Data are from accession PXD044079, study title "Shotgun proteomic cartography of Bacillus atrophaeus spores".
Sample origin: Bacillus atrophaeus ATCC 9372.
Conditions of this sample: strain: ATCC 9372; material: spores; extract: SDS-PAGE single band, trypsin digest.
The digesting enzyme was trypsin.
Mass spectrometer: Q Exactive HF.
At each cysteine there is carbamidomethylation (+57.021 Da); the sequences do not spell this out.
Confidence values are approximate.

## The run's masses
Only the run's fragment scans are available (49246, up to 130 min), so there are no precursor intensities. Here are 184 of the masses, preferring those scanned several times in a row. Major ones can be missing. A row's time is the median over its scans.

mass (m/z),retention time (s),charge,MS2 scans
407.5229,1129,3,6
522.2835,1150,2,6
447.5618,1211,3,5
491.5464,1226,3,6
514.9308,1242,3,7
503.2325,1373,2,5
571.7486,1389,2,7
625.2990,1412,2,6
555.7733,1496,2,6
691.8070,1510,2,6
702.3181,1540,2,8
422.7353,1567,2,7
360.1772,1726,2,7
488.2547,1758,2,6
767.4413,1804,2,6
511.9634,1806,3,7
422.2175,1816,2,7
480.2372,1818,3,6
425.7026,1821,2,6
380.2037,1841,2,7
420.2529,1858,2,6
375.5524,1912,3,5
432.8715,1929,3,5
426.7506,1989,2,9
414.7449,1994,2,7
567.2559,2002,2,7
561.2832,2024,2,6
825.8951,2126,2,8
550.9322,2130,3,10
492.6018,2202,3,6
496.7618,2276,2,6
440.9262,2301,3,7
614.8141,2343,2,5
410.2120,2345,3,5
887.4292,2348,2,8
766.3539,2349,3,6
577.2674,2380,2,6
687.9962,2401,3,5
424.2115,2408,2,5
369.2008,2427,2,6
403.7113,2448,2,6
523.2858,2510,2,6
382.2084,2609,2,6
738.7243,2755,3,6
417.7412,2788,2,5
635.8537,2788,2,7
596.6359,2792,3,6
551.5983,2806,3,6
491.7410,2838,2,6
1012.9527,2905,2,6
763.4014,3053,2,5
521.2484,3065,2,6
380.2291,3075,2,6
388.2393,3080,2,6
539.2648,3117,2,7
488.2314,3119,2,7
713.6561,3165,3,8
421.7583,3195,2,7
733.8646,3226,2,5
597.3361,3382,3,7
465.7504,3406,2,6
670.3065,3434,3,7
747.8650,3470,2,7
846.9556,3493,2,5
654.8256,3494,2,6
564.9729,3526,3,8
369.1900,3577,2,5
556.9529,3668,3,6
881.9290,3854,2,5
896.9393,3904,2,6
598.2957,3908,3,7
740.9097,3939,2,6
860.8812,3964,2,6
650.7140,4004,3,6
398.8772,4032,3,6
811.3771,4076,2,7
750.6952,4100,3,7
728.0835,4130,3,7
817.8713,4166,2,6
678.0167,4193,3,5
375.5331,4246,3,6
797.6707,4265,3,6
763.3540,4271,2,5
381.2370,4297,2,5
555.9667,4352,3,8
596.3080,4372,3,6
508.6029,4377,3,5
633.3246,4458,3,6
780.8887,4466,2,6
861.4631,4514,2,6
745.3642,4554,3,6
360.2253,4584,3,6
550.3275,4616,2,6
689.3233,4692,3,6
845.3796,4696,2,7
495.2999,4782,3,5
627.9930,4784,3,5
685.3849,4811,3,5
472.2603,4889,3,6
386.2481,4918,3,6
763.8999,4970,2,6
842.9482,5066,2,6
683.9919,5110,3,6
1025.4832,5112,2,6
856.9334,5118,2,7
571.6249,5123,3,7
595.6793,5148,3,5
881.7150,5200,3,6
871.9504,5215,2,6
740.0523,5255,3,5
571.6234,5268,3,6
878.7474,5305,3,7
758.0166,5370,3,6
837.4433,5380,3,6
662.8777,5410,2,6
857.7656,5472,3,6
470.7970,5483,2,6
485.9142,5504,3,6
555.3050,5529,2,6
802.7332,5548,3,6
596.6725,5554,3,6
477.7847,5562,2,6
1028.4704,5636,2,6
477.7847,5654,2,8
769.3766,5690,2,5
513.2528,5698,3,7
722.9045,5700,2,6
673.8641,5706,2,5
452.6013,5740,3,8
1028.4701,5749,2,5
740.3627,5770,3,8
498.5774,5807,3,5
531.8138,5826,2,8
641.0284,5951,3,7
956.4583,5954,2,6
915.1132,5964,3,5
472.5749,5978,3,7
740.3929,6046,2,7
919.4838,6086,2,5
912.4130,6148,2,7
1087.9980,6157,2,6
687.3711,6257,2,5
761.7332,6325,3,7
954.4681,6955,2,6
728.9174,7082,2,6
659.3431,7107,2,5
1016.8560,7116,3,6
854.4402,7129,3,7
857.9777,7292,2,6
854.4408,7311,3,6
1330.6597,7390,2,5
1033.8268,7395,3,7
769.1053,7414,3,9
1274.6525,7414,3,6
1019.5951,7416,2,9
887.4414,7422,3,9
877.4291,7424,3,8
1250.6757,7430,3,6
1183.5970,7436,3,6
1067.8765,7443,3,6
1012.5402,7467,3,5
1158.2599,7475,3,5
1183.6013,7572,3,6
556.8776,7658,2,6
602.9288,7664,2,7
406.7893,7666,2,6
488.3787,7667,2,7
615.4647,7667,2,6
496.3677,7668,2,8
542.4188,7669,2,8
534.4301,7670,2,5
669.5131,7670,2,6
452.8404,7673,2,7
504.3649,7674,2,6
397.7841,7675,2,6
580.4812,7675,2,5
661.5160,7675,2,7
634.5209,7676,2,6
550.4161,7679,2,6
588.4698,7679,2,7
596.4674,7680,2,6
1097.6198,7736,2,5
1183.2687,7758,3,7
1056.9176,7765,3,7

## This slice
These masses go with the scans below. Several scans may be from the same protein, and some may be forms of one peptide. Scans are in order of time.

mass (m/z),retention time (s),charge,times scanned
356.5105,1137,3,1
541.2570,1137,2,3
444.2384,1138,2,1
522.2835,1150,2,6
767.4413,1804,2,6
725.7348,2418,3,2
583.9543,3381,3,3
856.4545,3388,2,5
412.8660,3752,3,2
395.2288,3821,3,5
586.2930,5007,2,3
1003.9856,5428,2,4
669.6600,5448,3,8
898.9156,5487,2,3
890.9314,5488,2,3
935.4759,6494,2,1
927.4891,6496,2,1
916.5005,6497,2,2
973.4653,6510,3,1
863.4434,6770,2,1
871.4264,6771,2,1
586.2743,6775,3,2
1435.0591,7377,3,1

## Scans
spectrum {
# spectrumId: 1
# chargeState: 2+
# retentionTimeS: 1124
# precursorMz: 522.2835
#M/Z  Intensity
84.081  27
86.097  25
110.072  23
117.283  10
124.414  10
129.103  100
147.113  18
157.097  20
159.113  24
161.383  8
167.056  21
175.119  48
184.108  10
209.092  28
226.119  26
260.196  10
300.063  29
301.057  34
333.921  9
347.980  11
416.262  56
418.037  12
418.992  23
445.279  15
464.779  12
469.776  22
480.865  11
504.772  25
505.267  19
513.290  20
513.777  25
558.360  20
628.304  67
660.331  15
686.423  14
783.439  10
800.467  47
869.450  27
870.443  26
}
What each peak is: 86.097 [imm L/I], 129.103 [a2], 157.097 [b2], 175.119 [y1], 184.108 [b4-NH3++], 416.262 [y3], 628.304 [b6], 660.331 [y5], 869.450 [b8], 870.443 [y7-NH3]
Call: GVAREDIQR [secure]
Source protein: Elongation factor Tu (tuf, A0ABN3ZL50)
Probable co-eluting peptide: NKNQIGQLK (2+, m/z 521.80): 147.113 [y1], 260.196 [y2], 445.279 [y4], 558.360 [y5], 686.423 [y6], 800.467 [y7]

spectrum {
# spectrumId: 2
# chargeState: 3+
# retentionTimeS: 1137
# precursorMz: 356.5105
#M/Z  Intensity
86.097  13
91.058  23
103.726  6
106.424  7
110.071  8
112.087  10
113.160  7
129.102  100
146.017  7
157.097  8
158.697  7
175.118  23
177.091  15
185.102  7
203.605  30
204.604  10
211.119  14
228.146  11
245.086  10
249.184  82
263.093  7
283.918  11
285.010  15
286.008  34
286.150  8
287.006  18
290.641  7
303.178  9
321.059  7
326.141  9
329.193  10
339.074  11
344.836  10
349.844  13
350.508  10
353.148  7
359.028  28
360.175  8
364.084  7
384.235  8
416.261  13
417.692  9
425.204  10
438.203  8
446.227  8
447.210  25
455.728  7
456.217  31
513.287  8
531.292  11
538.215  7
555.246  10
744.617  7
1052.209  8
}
Compared with scan 1, this peptide measures about 23.96 Da heavier. The peaks in common include scan 1's b2, y1 and y3.
What each peak is: 86.097 [imm L/I], 112.087 [imm R-NH3], 129.102 [a2], 157.097 [b2], 175.118 [y1], 286.150 [y2-NH3], 303.178 [y2], 350.508 [parent-H2O+++], 384.235 [b4], 416.261 [y3], 438.203 [b8-H2O++], 447.210 [b8++], 456.217 [y7++], 538.215 [y4-NH3], 555.246 [y4]
Call: GVAREDIQR with an aluminium ion in place of three protons (+23.958 Da) (unlocalised) [probable]
Source protein: Elongation factor Tu (tuf, A0ABN3ZL50)

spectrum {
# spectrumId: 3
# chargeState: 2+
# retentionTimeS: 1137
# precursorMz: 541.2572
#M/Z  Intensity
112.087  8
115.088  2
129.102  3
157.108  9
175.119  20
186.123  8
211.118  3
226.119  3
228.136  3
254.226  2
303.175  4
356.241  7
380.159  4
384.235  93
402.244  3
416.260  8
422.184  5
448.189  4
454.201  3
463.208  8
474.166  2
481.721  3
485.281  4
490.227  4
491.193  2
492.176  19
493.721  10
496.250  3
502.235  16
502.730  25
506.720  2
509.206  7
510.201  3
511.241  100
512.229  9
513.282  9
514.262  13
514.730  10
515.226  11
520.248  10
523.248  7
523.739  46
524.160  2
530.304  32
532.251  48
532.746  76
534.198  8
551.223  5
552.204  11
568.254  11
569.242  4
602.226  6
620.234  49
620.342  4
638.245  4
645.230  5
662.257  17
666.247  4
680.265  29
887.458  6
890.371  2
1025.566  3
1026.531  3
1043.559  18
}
Compared with scan 1, the neutral mass is about 37.95 Da heavier. The peaks in common include that scan's y1 and y3. Moved by the same mass: that scan's b6 to 666.247.
What each peak is: 112.087 [imm R-NH3], 129.102 [a2], 157.108 [y1-H2O], 175.119 [y1], 228.136 [b3], 303.175 [y2], 356.241 [a4], 384.235 [b4], 416.260 [y3], 454.201 [b8++], 463.208 [y7++], 485.281 [a5], 496.250 [b5-NH3], 513.282 [b5], 532.251 [parent-H2O++], 532.746 [parent-NH3++], 551.223 [y4-H2O], 552.204 [y4-NH3], 569.242 [y4], 666.247 [b6], 680.265 [y5-H2O], 890.371 [b8-NH3]
Call: GVAREDIQR and a calcium ion in place of two protons (+37.947 Da), position not fixed by the fragments [probable]
Source protein: Elongation factor Tu (tuf, A0ABN3ZL50)

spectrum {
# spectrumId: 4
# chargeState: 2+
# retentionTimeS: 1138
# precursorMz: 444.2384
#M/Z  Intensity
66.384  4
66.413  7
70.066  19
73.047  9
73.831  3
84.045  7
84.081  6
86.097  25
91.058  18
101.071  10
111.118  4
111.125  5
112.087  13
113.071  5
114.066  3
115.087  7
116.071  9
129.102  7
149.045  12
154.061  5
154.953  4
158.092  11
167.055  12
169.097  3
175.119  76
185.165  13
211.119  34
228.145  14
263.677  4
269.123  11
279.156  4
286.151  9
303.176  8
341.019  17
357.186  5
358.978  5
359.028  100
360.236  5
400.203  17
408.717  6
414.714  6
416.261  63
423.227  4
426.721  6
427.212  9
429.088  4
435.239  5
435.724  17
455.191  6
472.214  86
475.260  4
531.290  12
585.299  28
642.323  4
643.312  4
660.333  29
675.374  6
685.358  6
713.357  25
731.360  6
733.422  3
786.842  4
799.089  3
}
Relative to scan 1, the neutral mass is about 156.09 Da lighter. The peaks in common include that scan's y1, y3 and y5. Shifted by that mass: that scan's b6 to 472.214 (b4 here), b8 to 713.357 (b6 here).
What each peak is: 84.045 [imm E-H2O], 86.097 [imm L/I], 101.071 [imm Q], 112.087 [imm R-NH3], 158.092 [y1-NH3], 175.119 [y1], 211.119 [b2-NH3], 228.145 [b2], 286.151 [y2-NH3], 303.176 [y2], 357.186 [b3], 400.203 [y6-NH3++], 408.717 [y6++], 416.261 [y3], 435.239 [parent-H2O++], 435.724 [parent-NH3++], 455.191 [b4-NH3], 472.214 [b4], 531.290 [y4], 585.299 [b5], 642.323 [y5-H2O], 643.312 [y5-NH3], 660.333 [y5], 685.358 [a6], 713.357 [b6]
Call: AREDIQR [secure]
Source protein: Elongation factor Tu (tuf, A0ABN3ZL50)

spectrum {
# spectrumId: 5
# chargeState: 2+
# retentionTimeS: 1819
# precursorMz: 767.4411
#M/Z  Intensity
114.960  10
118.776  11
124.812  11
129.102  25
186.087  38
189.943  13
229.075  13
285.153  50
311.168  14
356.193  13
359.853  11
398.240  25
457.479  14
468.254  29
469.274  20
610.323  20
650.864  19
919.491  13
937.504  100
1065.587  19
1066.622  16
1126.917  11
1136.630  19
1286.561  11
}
What each peak is: 129.102 [y1-H2O], 186.087 [b2], 285.153 [b3], 398.240 [b4], 468.254 [y4], 469.274 [b5], 650.864 [b13++], 919.491 [y9-H2O], 937.504 [y9], 1065.587 [y10], 1066.622 [b11], 1136.630 [y11]
Call: GQVLAKPGTITPHSK [secure]
Source protein: Elongation factor Tu (tuf, A0ABN3ZL50)

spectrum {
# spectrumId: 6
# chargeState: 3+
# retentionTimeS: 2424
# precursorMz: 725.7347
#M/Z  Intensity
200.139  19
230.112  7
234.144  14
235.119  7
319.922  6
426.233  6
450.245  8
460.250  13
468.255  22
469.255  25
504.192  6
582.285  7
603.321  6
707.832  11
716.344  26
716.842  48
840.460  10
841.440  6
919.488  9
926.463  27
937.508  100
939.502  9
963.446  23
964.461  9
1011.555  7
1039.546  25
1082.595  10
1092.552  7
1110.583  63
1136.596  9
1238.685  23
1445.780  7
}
Compared with scan 5, this peptide measures about 641.31 Da heavier. Shared peaks include scan 5's y4 and y9. Shifted by that mass: that scan's b3 to 926.463 (b8 here), b4 to 1039.546 (b9 here), b5 to 1110.583 (b10 here).
What each peak is: 200.139 [internal AK], 234.144 [y2], 235.119 [internal PH], 450.245 [y4-H2O], 460.250 [y9-H2O++], 468.255 [y4], 469.255 [y9++], 840.460 [y8], 919.488 [y9-H2O], 926.463 [b8], 937.508 [y9], 1011.555 [a9], 1039.546 [b9], 1082.595 [a10], 1110.583 [b10], 1238.685 [b11]
Call: EDIQRGQVLAKPGTITPHSK [probable]
Source protein: Elongation factor Tu (tuf, A0ABN3ZL50)

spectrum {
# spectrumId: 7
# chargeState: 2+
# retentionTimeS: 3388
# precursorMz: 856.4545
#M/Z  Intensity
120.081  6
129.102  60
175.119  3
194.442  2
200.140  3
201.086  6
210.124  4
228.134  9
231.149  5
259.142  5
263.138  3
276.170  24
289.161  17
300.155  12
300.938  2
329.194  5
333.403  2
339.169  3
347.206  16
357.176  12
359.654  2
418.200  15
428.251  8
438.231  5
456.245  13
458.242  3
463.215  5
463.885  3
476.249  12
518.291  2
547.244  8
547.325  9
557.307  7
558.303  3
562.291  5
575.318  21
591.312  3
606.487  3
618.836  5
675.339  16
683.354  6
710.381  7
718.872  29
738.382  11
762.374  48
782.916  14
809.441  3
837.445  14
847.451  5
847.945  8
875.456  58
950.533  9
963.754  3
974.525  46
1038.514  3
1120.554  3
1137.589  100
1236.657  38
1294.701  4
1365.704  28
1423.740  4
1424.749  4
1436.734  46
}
What each peak is: 120.081 [imm F], 175.119 [y1], 200.140 [internal KA], 201.086 [internal AE], 259.142 [b2-NH3], 263.138 [internal VY], 276.170 [b2], 289.161 [y3], 300.155 [internal AEV], 329.194 [b3-H2O], 347.206 [b3], 418.200 [y4], 428.251 [internal KAEV], 438.231 [y8++], 458.242 [b4-H2O], 463.215 [internal AEVY], 476.249 [b4], 547.244 [y5], 547.325 [a5], 557.307 [b5-H2O], 575.318 [b5], 618.836 [y11++], 675.339 [y6], 683.354 [y12++], 710.381 [a6], 718.872 [y13++], 738.382 [b6], 762.374 [y7], 782.916 [y14++], 837.445 [b7], 847.451 [parent-H2O++], 847.945 [parent-NH3++], 875.456 [y8], 950.533 [b8], 974.525 [y9], 1120.554 [y10-NH3], 1137.589 [y10], 1236.657 [y11], 1294.701 [b11], 1365.704 [y12], 1423.740 [b12], 1424.749 [b12 iso1], 1436.734 [y13]
Call: FKAEVYVLSKEEGGR [secure]
Source protein: Elongation factor Tu (tuf, A0ABN3ZL50)

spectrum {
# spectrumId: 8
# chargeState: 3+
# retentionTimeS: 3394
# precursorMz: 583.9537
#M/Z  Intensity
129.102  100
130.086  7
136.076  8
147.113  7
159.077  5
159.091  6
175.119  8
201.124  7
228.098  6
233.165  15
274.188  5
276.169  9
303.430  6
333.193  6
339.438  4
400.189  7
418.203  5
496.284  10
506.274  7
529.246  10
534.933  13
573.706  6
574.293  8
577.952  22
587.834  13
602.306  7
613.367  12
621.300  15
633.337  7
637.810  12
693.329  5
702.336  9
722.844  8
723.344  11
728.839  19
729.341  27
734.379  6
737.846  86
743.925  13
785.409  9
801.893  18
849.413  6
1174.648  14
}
What each peak is: 136.076 [imm Y], 175.119 [y1], 201.124 [internal LS], 276.169 [b2], 400.189 [y4-H2O], 418.203 [y4], 534.933 [y14+++], 577.952 [parent-H2O+++], 637.810 [y11++], 693.329 [y12-H2O++], 702.336 [y12++], 722.844 [b12-NH3++], 723.344 [b12-NH3++ iso1], 728.839 [y13-H2O++], 729.341 [y13-NH3++], 737.846 [y13++], 801.893 [y14++]
Call: FKAEVYVLSKEEGGR with a calcium ion in place of two protons (+37.947 Da); the site is not settled [uncertain]
Source protein: Elongation factor Tu (tuf, A0ABN3ZL50), if the peptide is right

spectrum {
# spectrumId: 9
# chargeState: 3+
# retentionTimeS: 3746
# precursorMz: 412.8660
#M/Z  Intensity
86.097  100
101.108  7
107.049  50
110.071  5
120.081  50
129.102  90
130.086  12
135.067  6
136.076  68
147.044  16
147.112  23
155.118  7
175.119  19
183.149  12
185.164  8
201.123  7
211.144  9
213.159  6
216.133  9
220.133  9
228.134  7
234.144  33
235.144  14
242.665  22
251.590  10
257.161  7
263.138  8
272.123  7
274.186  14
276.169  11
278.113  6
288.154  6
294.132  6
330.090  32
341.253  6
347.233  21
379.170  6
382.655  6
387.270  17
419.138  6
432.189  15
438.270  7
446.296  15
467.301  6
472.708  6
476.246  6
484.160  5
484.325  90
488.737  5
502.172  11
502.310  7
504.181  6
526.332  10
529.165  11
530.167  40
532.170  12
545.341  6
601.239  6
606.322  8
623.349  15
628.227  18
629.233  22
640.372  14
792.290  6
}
What each peak is: 86.097 [imm L/I], 101.108 [imm K], 120.081 [imm F], 129.102 [y1-H2O], 130.086 [y1-NH3], 136.076 [imm Y], 147.112 [y1], 216.133 [y2-H2O], 234.144 [y2], 276.169 [b2], 446.296 [y4], 529.165 [b4], 628.227 [b5]
Call: FKAEVYVLSK and an iron(III) ion in place of three protons (+52.911 Da), position not fixed by the fragments [favoured]
Source protein: Elongation factor Tu (tuf, A0ABN3ZL50), if the peptide is right

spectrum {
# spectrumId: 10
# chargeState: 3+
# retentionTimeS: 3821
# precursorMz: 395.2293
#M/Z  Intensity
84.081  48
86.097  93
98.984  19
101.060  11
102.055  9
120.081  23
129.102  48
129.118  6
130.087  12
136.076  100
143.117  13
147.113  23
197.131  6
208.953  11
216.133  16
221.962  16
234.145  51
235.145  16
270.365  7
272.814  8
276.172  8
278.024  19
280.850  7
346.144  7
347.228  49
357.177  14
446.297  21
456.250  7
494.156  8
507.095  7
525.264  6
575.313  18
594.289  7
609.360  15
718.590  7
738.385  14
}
Compared with scan 7, this peptide measures about 528.23 Da lighter. The peaks in common include that scan's b2, b5 and b6. Moved by the same mass: scan 7's y6 to 147.113 (y1 here), y7 to 234.145 (y2 here), y8 to 347.228 (y3 here), y9 to 446.297 (y4 here), y10 to 609.360 (y5 here).
What each peak is: 84.081 [imm K-NH3], 86.097 [imm L/I], 102.055 [imm E], 120.081 [imm F], 129.102 [y1-H2O], 130.087 [y1-NH3], 136.076 [imm Y], 147.113 [y1], 216.133 [y2-H2O], 234.145 [y2], 276.172 [b2], 347.228 [y3], 446.297 [y4], 575.313 [b5], 609.360 [y5], 738.385 [b6]
Call: FKAEVYVLSK [secure]
Source protein: Elongation factor Tu (tuf, A0ABN3ZL50)

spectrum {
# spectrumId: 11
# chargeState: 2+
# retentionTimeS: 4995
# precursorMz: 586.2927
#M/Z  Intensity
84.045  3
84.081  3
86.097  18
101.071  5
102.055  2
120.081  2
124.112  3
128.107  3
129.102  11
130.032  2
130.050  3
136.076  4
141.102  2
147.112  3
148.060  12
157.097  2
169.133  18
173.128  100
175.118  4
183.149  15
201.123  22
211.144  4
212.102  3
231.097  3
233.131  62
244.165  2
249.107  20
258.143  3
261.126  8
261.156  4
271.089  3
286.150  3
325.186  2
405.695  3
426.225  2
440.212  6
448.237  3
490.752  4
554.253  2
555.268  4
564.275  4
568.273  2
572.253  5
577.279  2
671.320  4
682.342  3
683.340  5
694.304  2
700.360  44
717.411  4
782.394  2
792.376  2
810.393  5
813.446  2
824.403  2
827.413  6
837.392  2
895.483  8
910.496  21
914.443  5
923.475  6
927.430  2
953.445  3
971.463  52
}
What each peak is: nothing assigned
Call: no peptide assigned

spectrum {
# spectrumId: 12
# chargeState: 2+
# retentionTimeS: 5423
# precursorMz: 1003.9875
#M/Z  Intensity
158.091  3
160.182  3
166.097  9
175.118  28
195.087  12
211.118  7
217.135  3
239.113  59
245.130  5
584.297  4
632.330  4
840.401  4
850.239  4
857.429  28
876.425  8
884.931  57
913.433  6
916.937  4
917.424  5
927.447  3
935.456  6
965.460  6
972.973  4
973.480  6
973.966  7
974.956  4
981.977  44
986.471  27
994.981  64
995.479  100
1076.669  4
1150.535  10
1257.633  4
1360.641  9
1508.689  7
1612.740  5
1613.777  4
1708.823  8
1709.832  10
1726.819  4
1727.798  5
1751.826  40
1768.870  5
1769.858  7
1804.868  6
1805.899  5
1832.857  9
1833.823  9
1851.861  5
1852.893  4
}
What each peak is: 158.091 [y1-NH3], 175.118 [y1], 211.118 [a2], 217.135 [internal PF-CO], 239.113 [b2], 245.130 [internal PF], 840.401 [y6-NH3], 857.429 [y6], 876.425 [y13-NH3++], 884.931 [y13++], 916.937 [b14++], 935.456 [y14++], 994.981 [parent-H2O++], 995.479 [parent-NH3++], 1150.535 [b9], 1360.641 [y10-NH3], 1751.826 [y13-NH3], 1768.870 [y13], 1769.858 [y13 iso1], 1804.868 [a14], 1832.857 [b14], 1852.893 [y14-NH3]
Call: HTPFFSNYRPQFYFR [probable]
Source protein: Elongation factor Tu (tuf, A0ABN3ZL50)

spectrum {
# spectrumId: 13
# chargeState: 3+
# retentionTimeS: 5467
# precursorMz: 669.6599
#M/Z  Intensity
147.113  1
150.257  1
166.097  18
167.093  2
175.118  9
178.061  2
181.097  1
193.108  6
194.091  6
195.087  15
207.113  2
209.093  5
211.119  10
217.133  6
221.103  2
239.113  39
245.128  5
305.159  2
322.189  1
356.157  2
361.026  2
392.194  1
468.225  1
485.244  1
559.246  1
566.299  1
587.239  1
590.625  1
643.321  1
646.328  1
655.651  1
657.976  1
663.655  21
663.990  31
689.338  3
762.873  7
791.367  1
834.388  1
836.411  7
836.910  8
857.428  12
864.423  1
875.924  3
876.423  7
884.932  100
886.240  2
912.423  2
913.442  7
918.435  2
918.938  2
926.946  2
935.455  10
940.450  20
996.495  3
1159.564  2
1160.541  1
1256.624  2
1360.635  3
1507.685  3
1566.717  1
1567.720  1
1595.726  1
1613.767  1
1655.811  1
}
The same neutral mass as scan 12, in a different charge state. The peaks in common include that scan's b2, y1, y6, y13++ and y14++.
What each peak is: 175.118 [y1], 211.119 [a2], 217.133 [internal PF-CO], 221.103 [b2-H2O], 239.113 [b2], 245.128 [internal PF], 305.159 [y2-NH3], 322.189 [y2], 392.194 [internal PFF], 468.225 [y3-NH3], 663.655 [parent-H2O+++], 663.990 [parent-NH3+++], 689.338 [y10++], 762.873 [y11++], 834.388 [b13-H2O++], 836.411 [y12++], 836.910 [y12++ iso1], 857.428 [y6], 875.924 [y13-H2O++], 876.423 [y13-NH3++], 884.932 [y13++], 926.946 [y14-NH3++], 935.455 [y14++], 996.495 [y7-NH3], 1159.564 [y8-NH3], 1360.635 [y10-NH3]
Call: HTPFFSNYRPQFYFR [secure]
Source protein: Elongation factor Tu (tuf, A0ABN3ZL50)

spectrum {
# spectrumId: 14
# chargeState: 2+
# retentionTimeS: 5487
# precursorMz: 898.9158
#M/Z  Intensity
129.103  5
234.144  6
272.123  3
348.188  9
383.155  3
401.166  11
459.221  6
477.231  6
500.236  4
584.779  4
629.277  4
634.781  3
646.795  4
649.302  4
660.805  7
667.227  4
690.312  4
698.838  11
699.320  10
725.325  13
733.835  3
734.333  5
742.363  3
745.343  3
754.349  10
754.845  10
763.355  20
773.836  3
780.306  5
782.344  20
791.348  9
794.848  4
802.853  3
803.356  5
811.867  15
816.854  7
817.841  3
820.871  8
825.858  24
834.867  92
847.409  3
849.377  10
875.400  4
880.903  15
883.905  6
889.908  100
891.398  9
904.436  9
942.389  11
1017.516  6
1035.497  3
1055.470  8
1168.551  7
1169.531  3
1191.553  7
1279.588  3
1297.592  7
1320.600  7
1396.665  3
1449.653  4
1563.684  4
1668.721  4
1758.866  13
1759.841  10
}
What each peak is: nothing assigned
Call: no peptide assigned

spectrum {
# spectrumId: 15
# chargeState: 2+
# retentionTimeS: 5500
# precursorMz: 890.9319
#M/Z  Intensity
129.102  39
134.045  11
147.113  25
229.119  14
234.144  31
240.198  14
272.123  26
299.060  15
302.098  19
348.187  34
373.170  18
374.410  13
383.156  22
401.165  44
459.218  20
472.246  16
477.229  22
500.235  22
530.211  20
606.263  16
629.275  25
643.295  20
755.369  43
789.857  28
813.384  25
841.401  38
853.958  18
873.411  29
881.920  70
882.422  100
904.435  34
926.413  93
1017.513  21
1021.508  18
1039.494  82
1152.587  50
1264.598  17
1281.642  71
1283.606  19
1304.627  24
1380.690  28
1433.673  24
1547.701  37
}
What each peak is: 129.102 [a2], 147.113 [y1], 229.119 [internal EV], 234.144 [y2], 272.123 [b3], 302.098 [internal GDE], 348.187 [y3], 373.170 [a4], 383.156 [b4-H2O], 401.165 [b4], 459.218 [y4-H2O], 477.229 [y4], 500.235 [b5], 629.275 [b6], 755.369 [y13++], 841.401 [y15++], 881.920 [parent-H2O++], 882.422 [parent-NH3++], 926.413 [y8], 1039.494 [y9], 1152.587 [y10], 1264.598 [y11-NH3], 1281.642 [y11], 1304.627 [b12], 1380.690 [y12], 1433.673 [b13], 1547.701 [b14]
Call: VGDEVEIIGLQEENSK with a sodium ion in place of a proton (+21.982 Da); the site is not settled [probable]
Source protein: Elongation factor Tu (tuf, A0ABN3ZL50)

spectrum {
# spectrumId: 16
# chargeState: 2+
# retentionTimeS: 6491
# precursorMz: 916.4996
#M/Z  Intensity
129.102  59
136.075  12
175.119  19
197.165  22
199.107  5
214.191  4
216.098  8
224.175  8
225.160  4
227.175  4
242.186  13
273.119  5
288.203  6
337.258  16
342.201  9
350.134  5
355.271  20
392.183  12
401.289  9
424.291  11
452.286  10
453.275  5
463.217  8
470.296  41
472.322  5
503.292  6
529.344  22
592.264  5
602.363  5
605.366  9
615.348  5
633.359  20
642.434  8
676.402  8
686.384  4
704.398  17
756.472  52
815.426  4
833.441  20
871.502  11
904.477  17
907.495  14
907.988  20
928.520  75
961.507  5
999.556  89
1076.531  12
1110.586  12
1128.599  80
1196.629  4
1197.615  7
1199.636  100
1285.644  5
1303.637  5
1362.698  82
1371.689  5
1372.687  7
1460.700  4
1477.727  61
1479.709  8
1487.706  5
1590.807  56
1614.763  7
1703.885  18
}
What each peak is: 136.075 [imm Y], 175.119 [y1], 214.191 [a2], 224.175 [b2-H2O], 225.160 [b2-NH3], 227.175 [internal LL], 242.186 [b2], 288.203 [y2], 337.258 [b3-H2O], 342.201 [internal LLD], 350.134 [internal DYA], 355.271 [b3], 392.183 [internal LDY], 401.289 [y3], 452.286 [b4-H2O], 453.275 [b4-NH3], 463.217 [internal LDYA], 470.296 [b4], 472.322 [y4], 529.344 [y5], 605.366 [a5], 615.348 [b5-H2O], 633.359 [b5], 642.434 [y6], 676.402 [a6], 686.384 [b6-H2O], 704.398 [b6], 756.472 [y7], 815.426 [b7-H2O], 833.441 [b7], 871.502 [y8], 904.477 [b8], 907.495 [parent-H2O++], 907.988 [parent-NH3++], 928.520 [y9], 961.507 [b9], 999.556 [y10], 1076.531 [b10], 1110.586 [y11-H2O], 1128.599 [y11], 1199.636 [y12], 1285.644 [b12-H2O], 1303.637 [b12], 1362.698 [y13], 1460.700 [y14-NH3], 1477.727 [y14], 1590.807 [y15], 1703.885 [y16]
Call: KLLDYAEAGDNIGALLR [secure]
Source protein: Elongation factor Tu (tuf, A0ABN3ZL50)

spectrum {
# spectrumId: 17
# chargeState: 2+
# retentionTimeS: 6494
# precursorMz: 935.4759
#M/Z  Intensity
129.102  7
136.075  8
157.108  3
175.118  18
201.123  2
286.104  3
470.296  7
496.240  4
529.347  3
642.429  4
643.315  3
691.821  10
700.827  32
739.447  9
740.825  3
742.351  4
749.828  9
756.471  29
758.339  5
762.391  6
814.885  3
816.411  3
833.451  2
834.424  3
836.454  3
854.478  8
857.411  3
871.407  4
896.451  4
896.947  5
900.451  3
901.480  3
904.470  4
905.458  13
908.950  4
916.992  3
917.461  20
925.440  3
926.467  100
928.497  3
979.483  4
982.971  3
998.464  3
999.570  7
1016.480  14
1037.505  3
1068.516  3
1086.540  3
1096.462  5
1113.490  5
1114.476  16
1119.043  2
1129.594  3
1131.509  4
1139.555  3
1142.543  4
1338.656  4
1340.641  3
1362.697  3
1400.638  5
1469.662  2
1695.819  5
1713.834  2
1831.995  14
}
Relative to scan 16, this peptide measures about 37.95 Da heavier. The peaks in common include that scan's b4, b7, b8, y1, y5, y6 and y7. Moved by the same mass: that scan's b10 to 1114.476, y10 to 1037.505, y13 to 1400.638.
What each peak is: 136.075 [imm Y], 157.108 [y1-H2O], 175.118 [y1], 470.296 [b4], 529.347 [y5], 642.429 [y6], 691.821 [y13-H2O++], 700.827 [y13++], 739.447 [y7-NH3], 749.828 [y14-NH3++], 756.471 [y7], 758.339 [y14++], 814.885 [y15++], 816.411 [b7-NH3], 833.451 [b7], 904.470 [b8], 926.467 [parent-H2O++], 1037.505 [y10], 1096.462 [b10-H2O], 1114.476 [b10], 1400.638 [y13], 1469.662 [b14], 1695.819 [b16]
Call: KLLDYAEAGDNIGALLR with a potassium ion in place of a proton (+37.956 Da); the site is not settled [probable]
Source protein: Elongation factor Tu (tuf, A0ABN3ZL50)

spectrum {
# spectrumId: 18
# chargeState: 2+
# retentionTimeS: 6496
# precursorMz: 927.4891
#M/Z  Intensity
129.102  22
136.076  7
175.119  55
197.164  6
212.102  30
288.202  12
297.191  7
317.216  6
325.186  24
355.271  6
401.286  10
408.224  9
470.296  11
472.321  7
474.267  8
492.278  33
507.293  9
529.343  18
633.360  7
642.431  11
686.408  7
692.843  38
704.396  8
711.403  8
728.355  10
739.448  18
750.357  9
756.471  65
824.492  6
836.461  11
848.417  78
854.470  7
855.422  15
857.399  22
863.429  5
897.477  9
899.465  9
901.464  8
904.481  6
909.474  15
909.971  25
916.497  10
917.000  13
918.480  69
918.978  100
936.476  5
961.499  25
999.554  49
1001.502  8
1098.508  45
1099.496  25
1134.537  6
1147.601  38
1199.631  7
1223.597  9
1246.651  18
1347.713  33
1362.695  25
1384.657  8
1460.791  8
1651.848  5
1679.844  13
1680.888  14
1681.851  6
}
What each peak is: nothing assigned
Call: unknown

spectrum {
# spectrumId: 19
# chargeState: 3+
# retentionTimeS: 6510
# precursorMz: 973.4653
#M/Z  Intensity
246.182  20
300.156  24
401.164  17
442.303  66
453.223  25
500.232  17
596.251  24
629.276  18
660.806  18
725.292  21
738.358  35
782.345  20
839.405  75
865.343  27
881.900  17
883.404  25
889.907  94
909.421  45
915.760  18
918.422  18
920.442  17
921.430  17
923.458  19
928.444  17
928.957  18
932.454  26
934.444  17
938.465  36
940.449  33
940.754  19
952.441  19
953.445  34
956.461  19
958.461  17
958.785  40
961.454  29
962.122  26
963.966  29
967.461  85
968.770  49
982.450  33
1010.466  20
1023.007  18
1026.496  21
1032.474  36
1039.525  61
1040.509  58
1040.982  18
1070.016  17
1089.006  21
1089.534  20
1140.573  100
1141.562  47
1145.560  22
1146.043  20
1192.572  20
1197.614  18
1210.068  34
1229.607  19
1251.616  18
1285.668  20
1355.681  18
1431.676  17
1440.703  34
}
Against scan 15, this peptide measures about 1137.52 Da heavier. The peaks in common include scan 15's b4, b5 and b6.
What each peak is: 401.164 [b4], 453.223 [y3], 500.232 [b5], 629.276 [b6], 738.358 [y6], 839.405 [y7], 883.404 [y15++], 889.907 [b16++], 921.430 [y24+++], 938.465 [y8], 940.449 [b17++], 967.461 [parent-H2O+++], 982.450 [b18-NH3++], 1032.474 [y18++], 1039.525 [y9], 1040.509 [b19++], 1089.006 [y19++], 1140.573 [y10], 1145.560 [y20++], 1210.068 [y21++], 1251.616 [y11-NH3], 1355.681 [y12]
Call: VGDEVEIIGLQEENSKTTVTGVEMFR and a calcium ion in place of two protons (+37.947 Da), position not fixed by the fragments [probable]
Source protein: Elongation factor Tu (tuf, A0ABN3ZL50)

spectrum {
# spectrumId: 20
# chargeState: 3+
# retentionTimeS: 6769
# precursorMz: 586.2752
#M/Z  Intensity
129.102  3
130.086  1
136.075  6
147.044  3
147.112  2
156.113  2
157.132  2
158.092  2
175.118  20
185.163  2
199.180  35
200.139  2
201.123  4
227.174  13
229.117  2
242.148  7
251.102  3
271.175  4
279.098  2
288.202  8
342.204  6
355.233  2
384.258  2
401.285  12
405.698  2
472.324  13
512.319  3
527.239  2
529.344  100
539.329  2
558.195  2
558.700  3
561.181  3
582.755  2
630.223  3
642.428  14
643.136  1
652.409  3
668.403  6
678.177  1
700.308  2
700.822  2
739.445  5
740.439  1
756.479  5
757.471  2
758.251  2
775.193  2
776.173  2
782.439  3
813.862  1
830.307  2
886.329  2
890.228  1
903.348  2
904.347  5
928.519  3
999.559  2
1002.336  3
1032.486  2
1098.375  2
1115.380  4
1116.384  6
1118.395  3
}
Against scan 16, this peptide measures about 75.18 Da lighter. Recurring here: scan 16's y2, y3, y4, y5, y6, y7, y9 and y10. Shifted by that mass: scan 16's b7 to 758.251 (b6 here).
What each peak is: 136.075 [imm Y], 158.092 [y1-NH3], 175.118 [y1], 199.180 [a2], 201.123 [internal LD-CO], 227.174 [b2], 229.117 [internal LD], 242.148 [internal IGA], 251.102 [internal DY-CO], 271.175 [y2-NH3], 279.098 [internal DY], 288.202 [y2], 342.204 [b3], 355.233 [internal IGAL], 384.258 [y3-NH3], 401.285 [y3], 472.324 [y4], 512.319 [y5-NH3], 529.344 [y5], 642.428 [y6], 739.445 [y7-NH3], 756.479 [y7], 758.251 [b6], 813.862 [y15-NH3++], 928.519 [y9], 999.559 [y10], 1115.380 [b10]
Call: LLDYAEAGDNIGALLR, carrying an iron(III) ion in place of three protons (+52.911 Da) at an undetermined site [probable]
Source protein: Elongation factor Tu (tuf, A0ABN3ZL50)

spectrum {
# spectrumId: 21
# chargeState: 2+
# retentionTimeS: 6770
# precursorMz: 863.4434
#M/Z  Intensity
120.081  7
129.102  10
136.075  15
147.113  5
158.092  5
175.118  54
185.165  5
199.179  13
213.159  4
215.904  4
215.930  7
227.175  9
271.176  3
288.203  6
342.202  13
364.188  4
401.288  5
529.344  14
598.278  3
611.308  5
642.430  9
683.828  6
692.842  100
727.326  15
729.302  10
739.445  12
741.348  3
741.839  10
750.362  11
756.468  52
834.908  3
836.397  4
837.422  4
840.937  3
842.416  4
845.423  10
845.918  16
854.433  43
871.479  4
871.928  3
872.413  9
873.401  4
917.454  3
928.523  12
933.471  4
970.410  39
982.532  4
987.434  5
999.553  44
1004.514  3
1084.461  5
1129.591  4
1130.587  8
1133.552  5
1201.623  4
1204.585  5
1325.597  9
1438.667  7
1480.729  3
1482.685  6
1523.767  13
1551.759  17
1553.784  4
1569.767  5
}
Compared with scan 20, this peptide measures about 30.93 Da lighter. Recurring here: that scan's y1, y2, y3, y5, y6, y7, y9 and y10. Moved by the same mass: that scan's b6 to 727.326, b10 to 1084.461.
What each peak is: 136.075 [imm Y], 158.092 [y1-NH3], 175.118 [y1], 199.179 [a2], 227.175 [b2], 271.176 [y2-NH3], 288.203 [y2], 342.202 [b3], 401.288 [y3], 529.344 [y5], 611.308 [y12++], 642.430 [y6], 683.828 [y13-H2O++], 692.842 [y13++], 727.326 [b6], 739.445 [y7-NH3], 741.348 [y14-H2O++], 741.839 [y14-NH3++], 750.362 [y14++], 756.468 [y7], 854.433 [parent-H2O++], 928.523 [y9], 970.410 [b9], 982.532 [y10-NH3], 999.553 [y10], 1084.461 [b10], 1133.552 [y11-NH3], 1204.585 [y12-NH3], 1325.597 [b13], 1438.667 [b14], 1482.685 [y14-NH3], 1523.767 [a15], 1551.759 [b15]
Call: LLDYAEAGDNIGALLR, carrying a sodium ion in place of a proton (+21.982 Da) at an undetermined site [probable]
Source protein: Elongation factor Tu (tuf, A0ABN3ZL50)

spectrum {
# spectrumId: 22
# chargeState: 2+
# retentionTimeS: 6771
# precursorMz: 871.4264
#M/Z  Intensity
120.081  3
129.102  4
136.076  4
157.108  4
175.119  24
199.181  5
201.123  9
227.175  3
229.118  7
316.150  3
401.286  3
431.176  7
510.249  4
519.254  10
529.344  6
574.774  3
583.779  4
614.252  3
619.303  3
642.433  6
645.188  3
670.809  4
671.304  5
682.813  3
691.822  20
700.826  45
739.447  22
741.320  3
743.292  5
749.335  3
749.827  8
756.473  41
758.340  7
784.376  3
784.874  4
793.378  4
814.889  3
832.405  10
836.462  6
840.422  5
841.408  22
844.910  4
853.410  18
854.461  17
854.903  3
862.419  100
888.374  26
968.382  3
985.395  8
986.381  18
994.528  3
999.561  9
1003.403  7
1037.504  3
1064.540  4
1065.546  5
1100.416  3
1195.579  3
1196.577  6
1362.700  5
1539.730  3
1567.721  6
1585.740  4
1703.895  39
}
Against scan 20, the neutral mass is about 14.97 Da lighter. Recurring here: scan 20's b2, y1, y3, y5, y6, y7 and y10. Shifted by that mass: scan 20's b6 to 743.292, b10 to 1100.416.
What each peak is: 136.076 [imm Y], 157.108 [y1-H2O], 175.119 [y1], 199.181 [a2], 227.175 [b2], 401.286 [y3], 529.344 [y5], 614.252 [b5], 642.433 [y6], 739.447 [y7-NH3], 743.292 [b6], 749.335 [y14-H2O++], 749.827 [y14-NH3++], 756.473 [y7], 758.340 [y14++], 814.889 [y15++], 854.461 [y8-NH3], 862.419 [parent-H2O++], 968.382 [b9-H2O], 986.381 [b9], 999.561 [y10], 1100.416 [b10], 1362.700 [y13], 1539.730 [a15], 1567.721 [b15]
Call: LLDYAEAGDNIGALLR and a calcium ion in place of two protons (+37.947 Da), position not fixed by the fragments [probable]
Source protein: Elongation factor Tu (tuf, A0ABN3ZL50)

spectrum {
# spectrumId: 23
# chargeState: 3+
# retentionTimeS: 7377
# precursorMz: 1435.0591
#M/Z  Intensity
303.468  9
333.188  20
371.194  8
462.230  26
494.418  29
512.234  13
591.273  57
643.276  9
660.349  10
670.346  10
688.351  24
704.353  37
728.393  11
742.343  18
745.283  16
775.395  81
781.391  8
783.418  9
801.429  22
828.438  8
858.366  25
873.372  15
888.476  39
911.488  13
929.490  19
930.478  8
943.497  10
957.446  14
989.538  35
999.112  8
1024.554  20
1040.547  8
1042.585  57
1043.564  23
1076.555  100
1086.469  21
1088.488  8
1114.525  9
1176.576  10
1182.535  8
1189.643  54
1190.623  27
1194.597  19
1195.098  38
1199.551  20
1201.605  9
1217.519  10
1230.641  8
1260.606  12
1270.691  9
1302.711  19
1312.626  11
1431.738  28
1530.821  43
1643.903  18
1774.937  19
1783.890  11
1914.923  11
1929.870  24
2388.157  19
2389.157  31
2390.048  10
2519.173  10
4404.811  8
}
What each peak is: 333.188 [y3], 462.230 [y4], 512.234 [internal PEGVE], 591.273 [y5], 643.276 [internal PEGVEM], 660.349 [a7], 670.346 [b7-H2O], 688.351 [b7], 704.353 [y6], 775.395 [y7], 783.418 [b8-H2O], 801.429 [b8], 888.476 [y8], 911.488 [b9-H2O], 929.490 [b9], 943.497 [y17-H2O++], 989.538 [y9], 1024.554 [b10-H2O], 1042.585 [b10], 1076.555 [y10], 1189.643 [y11], 1194.597 [y22++], 1195.098 [y22++ iso1], 1302.711 [y12], 1530.821 [y14], 1643.903 [y15], 1774.937 [y16], 1783.890 [b17], 1914.923 [b18], 2388.157 [y22], 2389.157 [y22 iso1]
Call: TTDVTGIIQLPEGVEMVMPGDNTEMIVELISTIAIEEGTR with an M+1 precursor [uncertain]; else TTDVTGIIQLPEGVEMVMPGDN[Deamidated]TEMIVELISTIAIEEGTR [outside chance]
Source protein: Elongation factor Tu (tuf, A0ABN3ZL50)

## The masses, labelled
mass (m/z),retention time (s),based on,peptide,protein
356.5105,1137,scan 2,GVAREDIQR with an aluminium ion in place of three protons (+23.958 Da); the site is not settled,tuf
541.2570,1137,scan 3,GVAREDIQR with a calcium ion in place of two protons (+37.947 Da) (unlocalised),tuf
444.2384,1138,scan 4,AREDIQR,tuf
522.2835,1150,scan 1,GVAREDIQR,tuf
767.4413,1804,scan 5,GQVLAKPGTITPHSK,tuf
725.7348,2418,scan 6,EDIQRGQVLAKPGTITPHSK,tuf
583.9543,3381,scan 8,"FKAEVYVLSKEEGGR and a calcium ion in place of two protons (+37.947 Da), position not fixed by the fragments (only a guess)","tuf, if the peptide is right"
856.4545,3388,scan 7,FKAEVYVLSKEEGGR,tuf
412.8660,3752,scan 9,"FKAEVYVLSK and an iron(III) ion in place of three protons (+52.911 Da), position not fixed by the fragments (uncertain)","tuf, if the peptide is right"
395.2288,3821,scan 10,FKAEVYVLSK,tuf
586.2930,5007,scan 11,no label,-
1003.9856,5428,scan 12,HTPFFSNYRPQFYFR,tuf
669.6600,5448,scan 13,HTPFFSNYRPQFYFR,tuf
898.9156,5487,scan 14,no label,-
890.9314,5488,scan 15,VGDEVEIIGLQEENSK + a sodium ion in place of a proton (+21.982 Da) (site open),tuf
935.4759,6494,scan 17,"KLLDYAEAGDNIGALLR plus a potassium ion in place of a proton (+37.956 Da), site not determined",tuf
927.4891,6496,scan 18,no label,-
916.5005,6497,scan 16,KLLDYAEAGDNIGALLR,tuf
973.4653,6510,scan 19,VGDEVEIIGLQEENSKTTVTGVEMFR with a calcium ion in place of two protons (+37.947 Da) (unlocalised),tuf
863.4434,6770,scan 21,"LLDYAEAGDNIGALLR and a sodium ion in place of a proton (+21.982 Da), position not fixed by the fragments",tuf
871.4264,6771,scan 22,LLDYAEAGDNIGALLR + a calcium ion in place of two protons (+37.947 Da) (site open),tuf
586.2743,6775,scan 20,"LLDYAEAGDNIGALLR plus an iron(III) ion in place of three protons (+52.911 Da), site not determined",tuf
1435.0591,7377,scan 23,TTDVTGIIQLPEGVEMVMPGDNTEMIVELISTIAIEEGTR with an M+1 precursor (uncertain),tuf

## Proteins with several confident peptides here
- Scans 1, 2, 3, 4, 5, 6, 7, 10, 12, 13, 15, 16, 17, 19, 20, 21, 22 and 23: 12 peptides of Elongation factor Tu (tuf, A0ABN3ZL50). These scans cover residues 240-376 of its 396 residues. Scans 8 and 9 may belong here too.